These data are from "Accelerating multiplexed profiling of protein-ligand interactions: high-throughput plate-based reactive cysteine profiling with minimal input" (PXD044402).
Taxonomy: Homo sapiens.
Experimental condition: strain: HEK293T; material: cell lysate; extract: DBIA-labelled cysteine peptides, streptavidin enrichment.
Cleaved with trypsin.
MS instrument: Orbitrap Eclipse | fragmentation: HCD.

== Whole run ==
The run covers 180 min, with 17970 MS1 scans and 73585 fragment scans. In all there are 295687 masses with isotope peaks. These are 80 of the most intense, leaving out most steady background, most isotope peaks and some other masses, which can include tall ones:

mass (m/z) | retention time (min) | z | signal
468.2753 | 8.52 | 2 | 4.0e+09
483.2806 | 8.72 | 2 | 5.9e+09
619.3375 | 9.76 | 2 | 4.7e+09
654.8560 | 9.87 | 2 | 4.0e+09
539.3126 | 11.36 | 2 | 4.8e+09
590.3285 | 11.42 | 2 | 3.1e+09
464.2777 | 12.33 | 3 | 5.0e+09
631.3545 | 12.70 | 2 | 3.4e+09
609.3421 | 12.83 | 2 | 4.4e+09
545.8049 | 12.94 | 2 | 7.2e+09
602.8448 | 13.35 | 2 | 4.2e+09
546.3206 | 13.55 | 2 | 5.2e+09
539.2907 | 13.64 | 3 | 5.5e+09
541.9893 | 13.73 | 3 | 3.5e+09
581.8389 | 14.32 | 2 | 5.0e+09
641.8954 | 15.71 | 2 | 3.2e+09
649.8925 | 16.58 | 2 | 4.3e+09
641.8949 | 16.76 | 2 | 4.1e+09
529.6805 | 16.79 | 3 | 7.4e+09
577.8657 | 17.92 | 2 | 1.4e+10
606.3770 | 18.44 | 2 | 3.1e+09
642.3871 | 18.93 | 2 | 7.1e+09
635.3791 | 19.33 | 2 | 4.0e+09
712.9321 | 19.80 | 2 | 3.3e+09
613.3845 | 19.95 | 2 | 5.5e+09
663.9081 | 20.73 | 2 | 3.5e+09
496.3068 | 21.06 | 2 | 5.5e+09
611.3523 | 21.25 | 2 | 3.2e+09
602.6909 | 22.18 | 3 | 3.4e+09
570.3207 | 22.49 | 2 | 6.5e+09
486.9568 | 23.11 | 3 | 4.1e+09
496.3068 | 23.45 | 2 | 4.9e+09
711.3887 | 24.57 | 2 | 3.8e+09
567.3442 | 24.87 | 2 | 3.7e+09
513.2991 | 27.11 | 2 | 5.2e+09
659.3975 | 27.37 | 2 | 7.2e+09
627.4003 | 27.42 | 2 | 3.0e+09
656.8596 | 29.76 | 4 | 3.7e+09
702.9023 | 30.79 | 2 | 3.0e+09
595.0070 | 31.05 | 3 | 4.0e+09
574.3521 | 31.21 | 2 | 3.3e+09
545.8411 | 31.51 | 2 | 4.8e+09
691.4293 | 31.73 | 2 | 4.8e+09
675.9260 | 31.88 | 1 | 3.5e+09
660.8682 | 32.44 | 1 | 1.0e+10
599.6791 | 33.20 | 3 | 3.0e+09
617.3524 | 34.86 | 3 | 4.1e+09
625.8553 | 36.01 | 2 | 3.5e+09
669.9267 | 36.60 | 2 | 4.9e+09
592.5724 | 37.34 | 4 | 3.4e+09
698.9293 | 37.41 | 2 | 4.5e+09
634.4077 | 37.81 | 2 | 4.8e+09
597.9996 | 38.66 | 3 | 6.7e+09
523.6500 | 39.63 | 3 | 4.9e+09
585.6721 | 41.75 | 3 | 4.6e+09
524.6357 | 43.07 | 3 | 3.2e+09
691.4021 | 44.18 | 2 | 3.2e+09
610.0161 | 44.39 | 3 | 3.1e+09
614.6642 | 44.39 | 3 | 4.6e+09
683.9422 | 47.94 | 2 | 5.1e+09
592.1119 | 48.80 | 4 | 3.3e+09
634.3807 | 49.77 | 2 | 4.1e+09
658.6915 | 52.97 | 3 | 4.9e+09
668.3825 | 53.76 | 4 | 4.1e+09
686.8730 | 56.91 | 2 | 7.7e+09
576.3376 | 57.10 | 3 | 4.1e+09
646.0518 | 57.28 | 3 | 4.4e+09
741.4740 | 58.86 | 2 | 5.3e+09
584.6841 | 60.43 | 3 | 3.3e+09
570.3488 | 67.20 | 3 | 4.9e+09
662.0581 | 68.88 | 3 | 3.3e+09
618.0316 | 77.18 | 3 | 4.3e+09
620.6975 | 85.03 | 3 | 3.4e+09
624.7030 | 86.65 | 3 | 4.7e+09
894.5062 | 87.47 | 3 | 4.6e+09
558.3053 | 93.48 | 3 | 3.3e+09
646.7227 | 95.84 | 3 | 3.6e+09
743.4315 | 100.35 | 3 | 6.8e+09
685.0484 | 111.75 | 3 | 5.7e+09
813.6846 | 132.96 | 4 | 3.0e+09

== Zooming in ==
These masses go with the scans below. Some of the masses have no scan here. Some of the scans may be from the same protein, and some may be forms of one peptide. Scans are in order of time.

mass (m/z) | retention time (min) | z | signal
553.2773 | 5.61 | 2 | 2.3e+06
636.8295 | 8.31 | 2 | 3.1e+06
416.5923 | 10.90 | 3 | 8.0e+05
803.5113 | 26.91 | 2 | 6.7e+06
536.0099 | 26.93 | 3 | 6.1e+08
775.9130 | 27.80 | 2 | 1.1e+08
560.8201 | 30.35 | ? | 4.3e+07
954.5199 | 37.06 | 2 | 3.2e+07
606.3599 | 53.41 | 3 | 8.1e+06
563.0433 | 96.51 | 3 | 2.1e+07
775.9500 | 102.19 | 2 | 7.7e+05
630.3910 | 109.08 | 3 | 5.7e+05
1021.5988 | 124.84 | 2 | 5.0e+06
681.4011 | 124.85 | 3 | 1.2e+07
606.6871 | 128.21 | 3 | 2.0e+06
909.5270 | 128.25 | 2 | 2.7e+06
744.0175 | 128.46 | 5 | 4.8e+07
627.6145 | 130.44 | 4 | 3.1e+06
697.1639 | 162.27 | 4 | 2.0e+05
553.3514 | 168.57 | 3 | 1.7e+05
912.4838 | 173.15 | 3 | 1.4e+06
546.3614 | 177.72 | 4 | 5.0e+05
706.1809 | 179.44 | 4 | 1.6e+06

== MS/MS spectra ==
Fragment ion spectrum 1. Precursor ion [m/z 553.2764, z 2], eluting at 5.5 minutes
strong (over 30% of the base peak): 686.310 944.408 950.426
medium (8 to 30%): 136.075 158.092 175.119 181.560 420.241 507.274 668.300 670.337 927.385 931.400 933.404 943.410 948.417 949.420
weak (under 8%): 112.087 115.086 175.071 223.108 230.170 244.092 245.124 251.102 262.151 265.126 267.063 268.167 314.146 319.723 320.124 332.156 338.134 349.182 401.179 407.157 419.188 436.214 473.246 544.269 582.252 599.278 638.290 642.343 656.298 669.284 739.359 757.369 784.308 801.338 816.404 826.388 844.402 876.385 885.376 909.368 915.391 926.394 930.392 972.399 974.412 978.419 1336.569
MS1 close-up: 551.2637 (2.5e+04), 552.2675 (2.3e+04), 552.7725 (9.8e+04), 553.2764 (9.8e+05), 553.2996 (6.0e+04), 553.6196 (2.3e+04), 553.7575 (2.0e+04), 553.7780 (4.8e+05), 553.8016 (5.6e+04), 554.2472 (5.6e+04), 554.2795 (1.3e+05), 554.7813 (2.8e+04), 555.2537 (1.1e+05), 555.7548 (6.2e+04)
Interpreted peaks:
175.119 → y1 +R
262.151 → y2 +S
349.182 → y3 +S
436.214 → y4 +S
599.278 → y5 +Y
686.310 → y6 +S
420.241 → b1 +(tmtpro)-D
507.274 → b2 +S
670.337 → b3 +Y
757.369 → b4 +S
844.402 → b5 +S
158.092 → y1-NH3
245.124 → y2-NH3
332.156 → y3-NH3
419.188 → y4-NH3
582.252 → y5-NH3
668.300 → y6-H2O
669.284 → y6-NH3
739.359 → b4-H2O
826.388 → b5-H2O
642.343 → a3
816.404 → a5
544.269 → precursor-H2O++
175.071 → internal SS
223.108 → internal SY-CO
251.102 → internal SY
320.124 → internal SYS-H2O
338.134 → internal SYS
112.087 → immonium R-NH3
136.075 → immonium Y
Match: (tmtpro)-DSYSSSR
Probability correct: 0.99

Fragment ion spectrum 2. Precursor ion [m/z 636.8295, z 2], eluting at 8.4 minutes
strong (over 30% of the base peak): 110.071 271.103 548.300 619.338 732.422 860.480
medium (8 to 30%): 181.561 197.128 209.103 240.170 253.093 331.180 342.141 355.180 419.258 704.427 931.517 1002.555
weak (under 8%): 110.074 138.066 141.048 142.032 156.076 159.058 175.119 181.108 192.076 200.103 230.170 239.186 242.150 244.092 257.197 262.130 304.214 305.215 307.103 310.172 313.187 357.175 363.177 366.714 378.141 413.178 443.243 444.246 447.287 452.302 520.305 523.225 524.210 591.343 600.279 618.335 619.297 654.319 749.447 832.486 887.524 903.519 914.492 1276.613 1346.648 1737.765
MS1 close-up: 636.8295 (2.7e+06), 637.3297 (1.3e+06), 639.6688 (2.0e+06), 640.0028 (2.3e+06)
Interpreted peaks:
271.103 → y2 +HD
342.141 → y3 +A
413.178 → y4 +A
654.319 → y6 +IQ
419.258 → b1 +(tmtpro)-N
548.300 → b2 +E
619.338 → b3 +A
732.422 → b4 +I
860.480 → b5 +Q
931.517 → b6 +A
1002.555 → b7 +A
253.093 → y2-H2O
523.225 → y5-H2O
524.210 → y5-NH3
914.492 → b6-NH3
520.305 → a2
591.343 → a3
704.427 → a4
832.486 → a5
903.519 → a6
181.108 → internal AH-CO
200.103 → internal QA
209.103 → internal AH
242.150 → internal IQ
313.187 → internal AIQ
110.071 → immonium H
305.215 → intact tag
Match: (tmtpro)-NEAIQAAHD
Probability correct: 0.99

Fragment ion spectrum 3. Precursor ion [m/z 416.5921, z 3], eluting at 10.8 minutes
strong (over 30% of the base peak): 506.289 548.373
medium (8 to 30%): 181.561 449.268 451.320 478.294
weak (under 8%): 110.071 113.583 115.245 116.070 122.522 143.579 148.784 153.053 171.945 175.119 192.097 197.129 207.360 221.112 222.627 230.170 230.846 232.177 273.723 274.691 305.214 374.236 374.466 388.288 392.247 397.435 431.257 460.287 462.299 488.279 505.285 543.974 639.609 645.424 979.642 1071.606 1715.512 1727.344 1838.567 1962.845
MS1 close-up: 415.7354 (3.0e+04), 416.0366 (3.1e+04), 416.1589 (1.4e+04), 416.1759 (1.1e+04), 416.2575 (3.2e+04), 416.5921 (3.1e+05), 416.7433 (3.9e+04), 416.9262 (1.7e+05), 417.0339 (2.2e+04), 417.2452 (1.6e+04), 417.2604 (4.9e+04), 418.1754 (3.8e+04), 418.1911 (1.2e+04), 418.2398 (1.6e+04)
Interpreted peaks:
451.320 → y1 +K(tmtpro)
548.373 → y2 +P
274.691 → y2++
645.424 → y3 +P
392.247 → b1 +(tmtpro)-S
449.268 → b2 +G
506.289 → b3 +G
431.257 → b2-H2O
488.279 → b3-H2O
478.294 → a3
305.214 → intact tag
Match: (tmtpro)-SGGPPPK(tmtpro)
Probability correct: 0.99

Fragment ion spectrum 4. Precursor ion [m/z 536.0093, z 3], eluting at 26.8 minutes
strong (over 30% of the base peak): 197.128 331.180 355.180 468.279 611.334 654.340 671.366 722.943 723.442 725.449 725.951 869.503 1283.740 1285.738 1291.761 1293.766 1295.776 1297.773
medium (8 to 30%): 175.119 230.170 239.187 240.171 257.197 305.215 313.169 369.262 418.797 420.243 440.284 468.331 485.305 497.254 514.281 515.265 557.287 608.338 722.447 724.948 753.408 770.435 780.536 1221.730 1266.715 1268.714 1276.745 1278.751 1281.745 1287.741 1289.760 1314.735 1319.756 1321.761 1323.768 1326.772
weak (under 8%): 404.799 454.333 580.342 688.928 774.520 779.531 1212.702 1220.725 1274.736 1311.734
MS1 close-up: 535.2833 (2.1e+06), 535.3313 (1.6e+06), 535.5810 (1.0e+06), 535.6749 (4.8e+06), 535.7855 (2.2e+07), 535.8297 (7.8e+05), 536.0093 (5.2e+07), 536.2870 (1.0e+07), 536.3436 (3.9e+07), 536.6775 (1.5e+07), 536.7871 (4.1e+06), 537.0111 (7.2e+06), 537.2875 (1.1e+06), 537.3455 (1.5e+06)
Interpreted peaks:
175.119 → y1 +R
671.366 → y5
770.435 → y6 +V
869.503 → y7 +V
369.262 → b1++ +(tmtpro)-K(tmtpro)
418.797 → b2++ +V
468.331 → b3++ +V
654.340 → y5-NH3
753.408 → y6-NH3
305.215 → intact tag
Match: (tmtpro)-K(tmtpro)VVHVPYR
Probability correct: 0.98

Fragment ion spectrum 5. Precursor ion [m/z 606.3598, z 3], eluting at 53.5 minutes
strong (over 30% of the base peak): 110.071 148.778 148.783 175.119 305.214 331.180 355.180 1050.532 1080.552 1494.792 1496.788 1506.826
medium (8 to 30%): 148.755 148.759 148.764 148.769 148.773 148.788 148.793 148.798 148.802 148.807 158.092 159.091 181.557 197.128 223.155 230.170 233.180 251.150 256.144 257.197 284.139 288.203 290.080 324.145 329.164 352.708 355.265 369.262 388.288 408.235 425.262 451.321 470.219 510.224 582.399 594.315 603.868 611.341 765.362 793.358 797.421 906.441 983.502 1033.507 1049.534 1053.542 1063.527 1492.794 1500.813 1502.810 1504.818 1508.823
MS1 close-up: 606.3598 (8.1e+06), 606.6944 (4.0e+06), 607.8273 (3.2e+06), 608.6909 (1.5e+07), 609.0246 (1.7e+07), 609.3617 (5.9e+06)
Interpreted peaks:
175.119 → y1 +R
288.203 → y2 +L
425.262 → y3 +H
611.341 → y4 +W
797.421 → y5 +W
983.502 → y6 +W
1080.552 → y7 +P
369.262 → b1++ +(tmtpro)-K(tmtpro)
603.868 → b4++ +PWW
158.092 → y1-NH3
408.235 → y3-NH3
594.315 → y4-NH3
1063.527 → y7-NH3
470.219 → internal PWW
510.224 → internal WWH
793.358 → internal PWWWH
906.441 → internal PWWWHL
110.071 → immonium H
159.091 → immonium W
305.214 → intact tag
Match: (tmtpro)-K(tmtpro)PWWWHLR
Probability correct: 0.99

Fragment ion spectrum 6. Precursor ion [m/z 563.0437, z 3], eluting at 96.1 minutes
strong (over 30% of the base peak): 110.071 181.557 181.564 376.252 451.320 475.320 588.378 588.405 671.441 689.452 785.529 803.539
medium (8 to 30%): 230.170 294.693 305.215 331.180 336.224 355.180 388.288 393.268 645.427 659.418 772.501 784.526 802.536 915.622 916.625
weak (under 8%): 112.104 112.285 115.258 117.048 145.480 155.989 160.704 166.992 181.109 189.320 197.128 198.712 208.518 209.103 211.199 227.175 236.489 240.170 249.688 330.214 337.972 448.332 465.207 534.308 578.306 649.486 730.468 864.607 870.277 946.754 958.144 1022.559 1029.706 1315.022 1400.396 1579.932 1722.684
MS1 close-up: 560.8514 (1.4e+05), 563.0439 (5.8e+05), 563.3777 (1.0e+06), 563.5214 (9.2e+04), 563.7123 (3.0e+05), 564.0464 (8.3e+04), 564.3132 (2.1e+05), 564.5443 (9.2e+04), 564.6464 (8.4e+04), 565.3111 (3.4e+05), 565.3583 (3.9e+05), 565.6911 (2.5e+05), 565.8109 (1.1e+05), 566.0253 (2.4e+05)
Interpreted peaks:
451.320 → y1 +K(tmtpro)
588.378 → y2 +H
294.693 → y2++
659.418 → y3 +A
330.214 → y3++
772.501 → y4 +L
376.252 → b1 +(tmtpro)-A
475.320 → b2 +V
588.405 → b3 +L
689.452 → b4 +T
802.536 → b5 +I
915.622 → b6 +L
671.441 → b4-H2O
784.526 → b5-H2O
181.109 → internal AH-CO
209.103 → internal AH
227.175 → internal IL
110.071 → immonium H
305.215 → intact tag
Match: (tmtpro)-AVLTILLAHK(tmtpro)
Probability correct: 0.99

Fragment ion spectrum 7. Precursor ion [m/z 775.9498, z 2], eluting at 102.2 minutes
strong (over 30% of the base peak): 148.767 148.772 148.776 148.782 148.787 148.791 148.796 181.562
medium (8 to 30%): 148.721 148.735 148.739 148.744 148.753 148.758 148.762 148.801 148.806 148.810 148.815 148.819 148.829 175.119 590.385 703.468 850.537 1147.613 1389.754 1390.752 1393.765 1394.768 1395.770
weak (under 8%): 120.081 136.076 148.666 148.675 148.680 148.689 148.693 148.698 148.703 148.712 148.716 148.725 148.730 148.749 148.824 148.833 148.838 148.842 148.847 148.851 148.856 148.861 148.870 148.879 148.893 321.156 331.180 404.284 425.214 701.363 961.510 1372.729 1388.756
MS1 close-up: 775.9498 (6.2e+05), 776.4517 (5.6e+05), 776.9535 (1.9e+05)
Interpreted peaks:
175.119 → y1 +R
425.214 → y3 +SY
701.363 → y5 +LY
961.510 → y7 +LF
1147.613 → y9 +SV
404.284 → b1 +(tmtpro)-V
590.385 → b3 +SV
703.468 → b4 +L
850.537 → b5 +F
321.156 → y2-NH3
120.081 → immonium F
136.076 → immonium Y
Match: (tmtpro)-VSVLFLYSYR
Probability correct: 0.90

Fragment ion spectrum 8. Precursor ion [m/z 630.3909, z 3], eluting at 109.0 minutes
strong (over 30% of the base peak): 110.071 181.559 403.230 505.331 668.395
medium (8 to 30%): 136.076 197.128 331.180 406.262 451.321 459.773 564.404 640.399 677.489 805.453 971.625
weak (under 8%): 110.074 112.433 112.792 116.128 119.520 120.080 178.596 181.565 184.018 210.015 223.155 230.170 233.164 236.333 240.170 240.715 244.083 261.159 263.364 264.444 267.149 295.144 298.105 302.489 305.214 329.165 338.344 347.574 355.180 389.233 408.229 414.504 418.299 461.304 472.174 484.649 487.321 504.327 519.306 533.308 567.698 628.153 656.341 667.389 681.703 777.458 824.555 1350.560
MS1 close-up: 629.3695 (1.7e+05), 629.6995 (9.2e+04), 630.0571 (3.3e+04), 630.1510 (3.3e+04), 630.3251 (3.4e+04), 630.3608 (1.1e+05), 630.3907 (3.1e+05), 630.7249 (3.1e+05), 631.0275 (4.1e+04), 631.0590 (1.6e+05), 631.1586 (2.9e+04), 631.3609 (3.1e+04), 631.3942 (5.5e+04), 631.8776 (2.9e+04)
Interpreted peaks:
451.321 → y1 +K(tmtpro)
564.404 → y2 +I
677.489 → y3 +L
824.555 → y4 +F
971.625 → y5 +F
406.262 → b1 +(tmtpro)-T
505.331 → b2 +V
668.395 → b3 +Y
805.453 → b4 +H
403.230 → b4++
459.773 → b5++ +I
533.308 → b6++ +F
487.321 → b2-H2O
640.399 → a3
777.458 → a4
233.164 → internal IF-CO
261.159 → internal IF
267.149 → internal FF-CO
295.144 → internal FF
408.229 → internal IFF
110.071 → immonium H
120.080 → immonium F
136.076 → immonium Y
305.214 → intact tag
Match: (tmtpro)-TVYHIFFLIK(tmtpro)
Probability correct: 0.99

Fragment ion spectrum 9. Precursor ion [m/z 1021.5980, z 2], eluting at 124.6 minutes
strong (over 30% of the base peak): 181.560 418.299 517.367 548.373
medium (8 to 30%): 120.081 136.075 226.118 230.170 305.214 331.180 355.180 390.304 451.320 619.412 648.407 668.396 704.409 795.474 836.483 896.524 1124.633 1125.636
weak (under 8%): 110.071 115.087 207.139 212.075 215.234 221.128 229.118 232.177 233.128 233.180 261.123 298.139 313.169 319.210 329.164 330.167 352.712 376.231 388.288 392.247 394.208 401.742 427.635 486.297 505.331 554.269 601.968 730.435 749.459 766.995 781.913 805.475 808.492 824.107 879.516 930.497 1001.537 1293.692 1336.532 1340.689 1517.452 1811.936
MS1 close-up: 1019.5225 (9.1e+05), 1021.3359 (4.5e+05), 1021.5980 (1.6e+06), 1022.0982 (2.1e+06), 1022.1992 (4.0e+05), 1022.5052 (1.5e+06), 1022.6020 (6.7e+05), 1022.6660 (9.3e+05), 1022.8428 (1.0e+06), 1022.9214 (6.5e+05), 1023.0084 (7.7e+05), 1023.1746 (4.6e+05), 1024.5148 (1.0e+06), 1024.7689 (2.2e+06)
Interpreted peaks:
451.320 → y1 +K(tmtpro)
548.373 → y2 +P
619.412 → y3 +A
805.475 → y5 +GE
418.299 → b1 +(tmtpro)-I
517.367 → b2 +V
648.407 → b3 +M
795.474 → b4 +F
896.524 → b5 +T
1124.633 → b7 +ID
730.435 → y4-H2O
390.304 → a1
229.118 → internal ID
298.139 → internal EAP
330.167 → internal TID
120.081 → immonium F
305.214 → intact tag
Match: (tmtpro)-IVMFTIDIGEAPK(tmtpro)
Probability correct: 0.99

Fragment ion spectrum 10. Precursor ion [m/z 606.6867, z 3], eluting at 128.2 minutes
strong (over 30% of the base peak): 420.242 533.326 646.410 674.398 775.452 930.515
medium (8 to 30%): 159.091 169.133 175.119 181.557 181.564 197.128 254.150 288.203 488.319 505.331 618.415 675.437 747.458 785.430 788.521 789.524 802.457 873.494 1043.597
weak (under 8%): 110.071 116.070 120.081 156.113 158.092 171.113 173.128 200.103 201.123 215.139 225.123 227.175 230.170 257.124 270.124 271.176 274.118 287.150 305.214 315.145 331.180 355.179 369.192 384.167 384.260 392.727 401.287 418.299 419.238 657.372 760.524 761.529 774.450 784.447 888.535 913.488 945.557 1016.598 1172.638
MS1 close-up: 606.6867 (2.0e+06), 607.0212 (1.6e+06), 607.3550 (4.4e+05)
Interpreted peaks:
175.119 → y1 +R
288.203 → y2 +L
401.287 → y3 +I
488.319 → y4 +S
674.398 → y5 +W
802.457 → y6 +Q
873.494 → y7 +A
930.515 → y8 +G
1043.597 → y9 +I
1172.638 → y10 +E
420.242 → b1 +(tmtpro)-D
533.326 → b2 +I
646.410 → b3 +L
775.452 → b4 +E
888.535 → b5 +I
945.557 → b6 +G
1016.598 → b7 +A
158.092 → y1-NH3
271.176 → y2-NH3
384.260 → y3-NH3
657.372 → y5-NH3
784.447 → y6-H2O
785.430 → y6-NH3
392.727 → y6-H2O++
913.488 → y8-NH3
505.331 → a2
618.415 → a3
747.458 → a4
171.113 → internal IG
173.128 → internal SI-CO
200.103 → internal AQ
201.123 → internal SI
227.175 → internal IL
257.124 → internal GAQ
274.118 → internal WS
287.150 → internal QW-CO
315.145 → internal QW
159.091 → immonium W
305.214 → intact tag
Match: (tmtpro)-DILEIGAQWSILR
Probability correct: 0.99

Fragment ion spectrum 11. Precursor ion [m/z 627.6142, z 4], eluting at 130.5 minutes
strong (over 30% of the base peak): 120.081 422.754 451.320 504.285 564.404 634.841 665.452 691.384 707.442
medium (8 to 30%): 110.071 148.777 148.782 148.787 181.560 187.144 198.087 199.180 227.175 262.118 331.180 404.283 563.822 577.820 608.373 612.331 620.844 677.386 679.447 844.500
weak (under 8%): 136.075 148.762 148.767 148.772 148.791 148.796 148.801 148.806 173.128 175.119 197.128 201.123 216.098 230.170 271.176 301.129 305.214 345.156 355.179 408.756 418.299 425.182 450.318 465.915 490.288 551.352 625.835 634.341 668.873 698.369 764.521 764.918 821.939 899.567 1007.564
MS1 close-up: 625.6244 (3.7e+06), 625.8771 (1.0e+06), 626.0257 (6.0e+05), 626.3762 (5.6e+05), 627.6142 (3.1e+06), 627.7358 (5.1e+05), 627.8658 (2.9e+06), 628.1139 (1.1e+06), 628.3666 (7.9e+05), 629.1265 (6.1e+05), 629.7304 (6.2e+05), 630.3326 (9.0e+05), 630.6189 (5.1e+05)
Interpreted peaks:
451.320 → y1 +K(tmtpro)
564.404 → y2 +L
665.452 → y3 +T
764.521 → y4 +V
404.283 → b1 +(tmtpro)-V
551.352 → b2 +F
608.373 → b3 +G
707.442 → b4 +V
844.500 → b5 +H
422.754 → b5++
1007.564 → b6 +Y
504.285 → b6++
577.820 → b7++ +F
634.841 → b8++ +N
691.384 → b9++ +I
764.918 → b10++ +F
821.939 → b11++ +N
625.835 → b8-H2O++
679.447 → a4
173.128 → internal TV-CO
198.087 → internal NT-H2O
201.123 → internal TV
216.098 → internal NT
262.118 → internal FN
301.129 → internal HY
425.182 → internal YFN
110.071 → immonium H
120.081 → immonium F
136.075 → immonium Y
305.214 → intact tag
Match: (tmtpro)-VFGVHYFNIFNTVTLK(tmtpro)
Probability correct: 0.99

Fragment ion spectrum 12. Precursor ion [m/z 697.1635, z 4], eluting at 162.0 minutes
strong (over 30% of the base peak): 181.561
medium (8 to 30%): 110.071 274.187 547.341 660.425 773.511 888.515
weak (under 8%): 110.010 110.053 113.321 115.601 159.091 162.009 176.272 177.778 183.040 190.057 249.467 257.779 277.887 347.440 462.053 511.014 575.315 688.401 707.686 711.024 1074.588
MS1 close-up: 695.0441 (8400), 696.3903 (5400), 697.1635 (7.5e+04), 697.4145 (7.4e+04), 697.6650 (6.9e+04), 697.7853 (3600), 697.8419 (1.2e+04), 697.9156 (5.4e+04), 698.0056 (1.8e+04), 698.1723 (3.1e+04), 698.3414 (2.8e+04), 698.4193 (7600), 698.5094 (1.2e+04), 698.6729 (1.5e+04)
Interpreted peaks:
274.187 → y2 +VR
575.315 → y5 +SVD
688.401 → y6 +I
888.515 → y8 +SL
1074.588 → y9 +W
547.341 → b2 +(tmtpro)-EL
660.425 → b3 +L
773.511 → b4 +L
110.071 → immonium H
159.091 → immonium W
Match: (tmtpro)-ELLLIPIHLEVHWSLISVDVR
Probability correct: 0.90

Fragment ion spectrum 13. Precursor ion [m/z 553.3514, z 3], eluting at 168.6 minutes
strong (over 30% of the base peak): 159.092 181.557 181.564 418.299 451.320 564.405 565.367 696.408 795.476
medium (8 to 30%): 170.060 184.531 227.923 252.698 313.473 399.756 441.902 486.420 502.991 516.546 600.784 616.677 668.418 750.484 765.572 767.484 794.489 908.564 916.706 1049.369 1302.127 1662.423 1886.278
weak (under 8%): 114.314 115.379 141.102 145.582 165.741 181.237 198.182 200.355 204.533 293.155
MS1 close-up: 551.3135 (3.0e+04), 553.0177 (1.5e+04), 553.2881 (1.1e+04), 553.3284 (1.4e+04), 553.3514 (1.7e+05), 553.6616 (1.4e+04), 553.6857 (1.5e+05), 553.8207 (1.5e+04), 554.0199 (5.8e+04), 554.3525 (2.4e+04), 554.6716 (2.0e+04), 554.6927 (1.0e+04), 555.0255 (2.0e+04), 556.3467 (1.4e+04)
Interpreted peaks:
451.320 → y1 +K(tmtpro)
564.405 → y2 +L
750.484 → y3 +W
418.299 → b1 +(tmtpro)-L
565.367 → b2 +F
696.408 → b3 +M
795.476 → b4 +V
908.564 → b5 +L
668.418 → a3
767.484 → a4
159.092 → immonium W
Match: (tmtpro)-LFMVLWLK(tmtpro)
Probability correct: 0.99

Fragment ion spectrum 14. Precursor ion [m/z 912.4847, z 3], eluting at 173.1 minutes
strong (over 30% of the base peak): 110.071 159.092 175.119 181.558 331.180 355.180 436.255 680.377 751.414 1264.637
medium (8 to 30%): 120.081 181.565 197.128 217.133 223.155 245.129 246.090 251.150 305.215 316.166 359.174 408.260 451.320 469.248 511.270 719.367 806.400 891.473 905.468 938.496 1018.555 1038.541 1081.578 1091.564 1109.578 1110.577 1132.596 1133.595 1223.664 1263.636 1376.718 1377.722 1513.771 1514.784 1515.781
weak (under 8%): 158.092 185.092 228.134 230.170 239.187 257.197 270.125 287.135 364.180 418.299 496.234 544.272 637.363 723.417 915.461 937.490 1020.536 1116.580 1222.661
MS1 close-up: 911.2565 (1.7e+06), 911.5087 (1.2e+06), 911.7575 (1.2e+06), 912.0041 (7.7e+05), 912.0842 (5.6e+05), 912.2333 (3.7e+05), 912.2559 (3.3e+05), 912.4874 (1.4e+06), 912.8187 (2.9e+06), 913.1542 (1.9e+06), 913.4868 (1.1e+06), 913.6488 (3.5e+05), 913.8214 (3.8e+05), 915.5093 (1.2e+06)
Interpreted peaks:
175.119 → y1 +R
719.367 → y7
806.400 → y8 +S
905.468 → y9 +V
1018.555 → y10 +I
1132.596 → y11 +N
1263.636 → y12 +M
1376.718 → y13 +L
1513.771 → y14 +H
436.255 → b1 +(tmtpro)-M
680.377 → b3 +PF
751.414 → b4 +A
937.490 → b5 +W
1038.541 → b6 +T
1109.578 → b7 +A
1222.661 → b8 +I
1116.580 → b18++
158.092 → y1-NH3
287.135 → y2-NH3
544.272 → y5-NH3
891.473 → y17-NH3++
1020.536 → b6-H2O
1091.564 → b7-H2O
408.260 → a1
723.417 → a4
1081.578 → a7
217.133 → internal PF-CO
223.155 → internal IH-CO
228.134 → internal NI
245.129 → internal PF
246.090 → internal MN
251.150 → internal IH
316.166 → internal PFA
359.174 → internal AWT
496.234 → internal HLMN
110.071 → immonium H
120.081 → immonium F
159.092 → immonium W
305.215 → intact tag
1110.577 → b7 M+1
1133.595 → y11 M+1
1264.637 → y12 M+1
1377.722 → y13 M+1
1514.784 → y14 M+1
1515.781 → y14 M+2
Match: (tmtpro)-MPFAWTAIHLMNIVSSAGSLER
Probability correct: 0.99

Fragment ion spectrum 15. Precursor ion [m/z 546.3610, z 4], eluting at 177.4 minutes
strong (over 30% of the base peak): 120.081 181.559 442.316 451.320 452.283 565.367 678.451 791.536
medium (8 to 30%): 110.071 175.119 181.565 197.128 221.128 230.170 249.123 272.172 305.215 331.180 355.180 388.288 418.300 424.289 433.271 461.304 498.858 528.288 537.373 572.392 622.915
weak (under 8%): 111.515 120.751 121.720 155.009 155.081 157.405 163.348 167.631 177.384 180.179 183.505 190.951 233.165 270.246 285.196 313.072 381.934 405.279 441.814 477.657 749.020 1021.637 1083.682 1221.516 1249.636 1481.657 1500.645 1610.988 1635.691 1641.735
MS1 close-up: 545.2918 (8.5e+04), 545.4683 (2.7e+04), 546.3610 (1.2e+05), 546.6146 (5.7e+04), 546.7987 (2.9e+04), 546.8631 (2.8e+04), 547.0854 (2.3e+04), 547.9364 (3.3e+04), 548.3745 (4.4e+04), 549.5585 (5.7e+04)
Interpreted peaks:
451.320 → y1 +K(tmtpro)
442.316 → y2++ +K(tmtpro)
498.858 → y3++ +L
572.392 → y4++ +F
381.934 → y4+++
622.915 → y5++ +T
452.283 → b1 +(tmtpro)-F
565.367 → b2 +L
678.451 → b3 +L
791.536 → b4 +L
1021.637 → b6-H2O
424.289 → a1
537.373 → a2
221.128 → internal FT-CO
249.123 → internal FT
120.081 → immonium F
305.215 → intact tag
Match: (tmtpro)-FLLLFTFLK(tmtpro)K(tmtpro)
Probability correct: 0.99

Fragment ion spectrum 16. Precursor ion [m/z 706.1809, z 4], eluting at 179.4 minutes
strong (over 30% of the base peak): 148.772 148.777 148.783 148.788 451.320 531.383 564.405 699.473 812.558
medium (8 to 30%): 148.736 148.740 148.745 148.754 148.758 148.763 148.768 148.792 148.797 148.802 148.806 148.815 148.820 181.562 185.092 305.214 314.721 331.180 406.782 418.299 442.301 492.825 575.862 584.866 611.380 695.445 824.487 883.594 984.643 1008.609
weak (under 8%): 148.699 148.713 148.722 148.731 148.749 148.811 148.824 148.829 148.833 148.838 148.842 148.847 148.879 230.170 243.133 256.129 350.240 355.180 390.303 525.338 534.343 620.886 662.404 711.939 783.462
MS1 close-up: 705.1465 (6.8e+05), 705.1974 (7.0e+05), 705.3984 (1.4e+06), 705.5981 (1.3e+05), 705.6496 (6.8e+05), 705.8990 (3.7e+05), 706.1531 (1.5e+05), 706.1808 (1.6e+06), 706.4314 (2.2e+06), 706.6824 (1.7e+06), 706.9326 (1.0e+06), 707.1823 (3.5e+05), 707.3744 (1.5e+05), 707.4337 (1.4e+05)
Interpreted peaks:
451.320 → y1 +K(tmtpro)
564.405 → y2 +I
695.445 → y3 +M
824.487 → y4 +E
1008.609 → y6 +AL
418.299 → b1 +(tmtpro)-I
531.383 → b2 +I
699.473 → b4 +PA
812.558 → b5 +I
883.594 → b6 +A
984.643 → b7 +T
390.303 → a1
305.214 → intact tag
Match: (tmtpro)-IIPAIATTTATVSGLVALEMIK(tmtpro)
Probability correct: 0.99

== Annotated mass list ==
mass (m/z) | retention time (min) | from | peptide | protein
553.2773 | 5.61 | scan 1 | (tmtpro)-DSYSSSR | RBMX (or a close relative)
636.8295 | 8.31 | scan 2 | (tmtpro)-NEAIQAAHD | UCHL1
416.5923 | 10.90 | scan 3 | (tmtpro)-SGGPPPK(tmtpro) | RBMX (or a close relative)
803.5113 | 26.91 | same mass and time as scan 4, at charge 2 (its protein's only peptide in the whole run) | (tmtpro)-K(tmtpro)VVHVPYR | KIF21B (rests on one peptide)
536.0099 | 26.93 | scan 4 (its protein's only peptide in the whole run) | (tmtpro)-K(tmtpro)VVHVPYR | KIF21B (rests on one peptide)
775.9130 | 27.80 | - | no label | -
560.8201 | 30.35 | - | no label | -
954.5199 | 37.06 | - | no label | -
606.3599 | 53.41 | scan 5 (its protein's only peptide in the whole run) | (tmtpro)-K(tmtpro)PWWWHLR | CBS (rests on one peptide)
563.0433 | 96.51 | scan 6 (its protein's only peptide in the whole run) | (tmtpro)-AVLTILLAHK(tmtpro) | ZC3HC1 (rests on one peptide)
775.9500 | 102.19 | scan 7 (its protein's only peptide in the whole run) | (tmtpro)-VSVLFLYSYR | EIF2AK4 (rests on one peptide)
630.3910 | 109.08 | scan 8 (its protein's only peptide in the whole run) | (tmtpro)-TVYHIFFLIK(tmtpro) | ZNF292 (rests on one peptide)
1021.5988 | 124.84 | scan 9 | (tmtpro)-IVMFTIDIGEAPK(tmtpro) | TMED2
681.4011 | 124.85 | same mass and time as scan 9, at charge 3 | (tmtpro)-IVMFTIDIGEAPK(tmtpro) | TMED2
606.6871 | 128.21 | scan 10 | (tmtpro)-DILEIGAQWSILR | PSMD8
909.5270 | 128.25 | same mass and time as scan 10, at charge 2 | (tmtpro)-DILEIGAQWSILR | PSMD8
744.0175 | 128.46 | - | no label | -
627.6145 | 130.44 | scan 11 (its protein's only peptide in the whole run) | (tmtpro)-VFGVHYFNIFNTVTLK(tmtpro) | BLM (rests on one peptide)
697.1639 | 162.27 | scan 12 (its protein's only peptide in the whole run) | (tmtpro)-ELLLIPIHLEVHWSLISVDVR | SENP3 (rests on one peptide)
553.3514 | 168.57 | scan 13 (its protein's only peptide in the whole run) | (tmtpro)-LFMVLWLK(tmtpro) | CLIC1 (rests on one peptide)
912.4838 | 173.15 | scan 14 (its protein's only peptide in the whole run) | (tmtpro)-MPFAWTAIHLMNIVSSAGSLER | DOCK7 (rests on one peptide)
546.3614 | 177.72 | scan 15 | (tmtpro)-FLLLFTFLK(tmtpro)K(tmtpro) | DDX18
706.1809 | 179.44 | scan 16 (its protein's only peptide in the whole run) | (tmtpro)-IIPAIATTTATVSGLVALEMIK(tmtpro) | UBA6 (rests on one peptide)

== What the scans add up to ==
- Scans 1 and 3: 2 peptides of RNA-binding motif protein, X chromosome (RBMX, P38159). These scans cover residues 157-163 and 325-331 of its 391 residues. Each could also come from a close relative.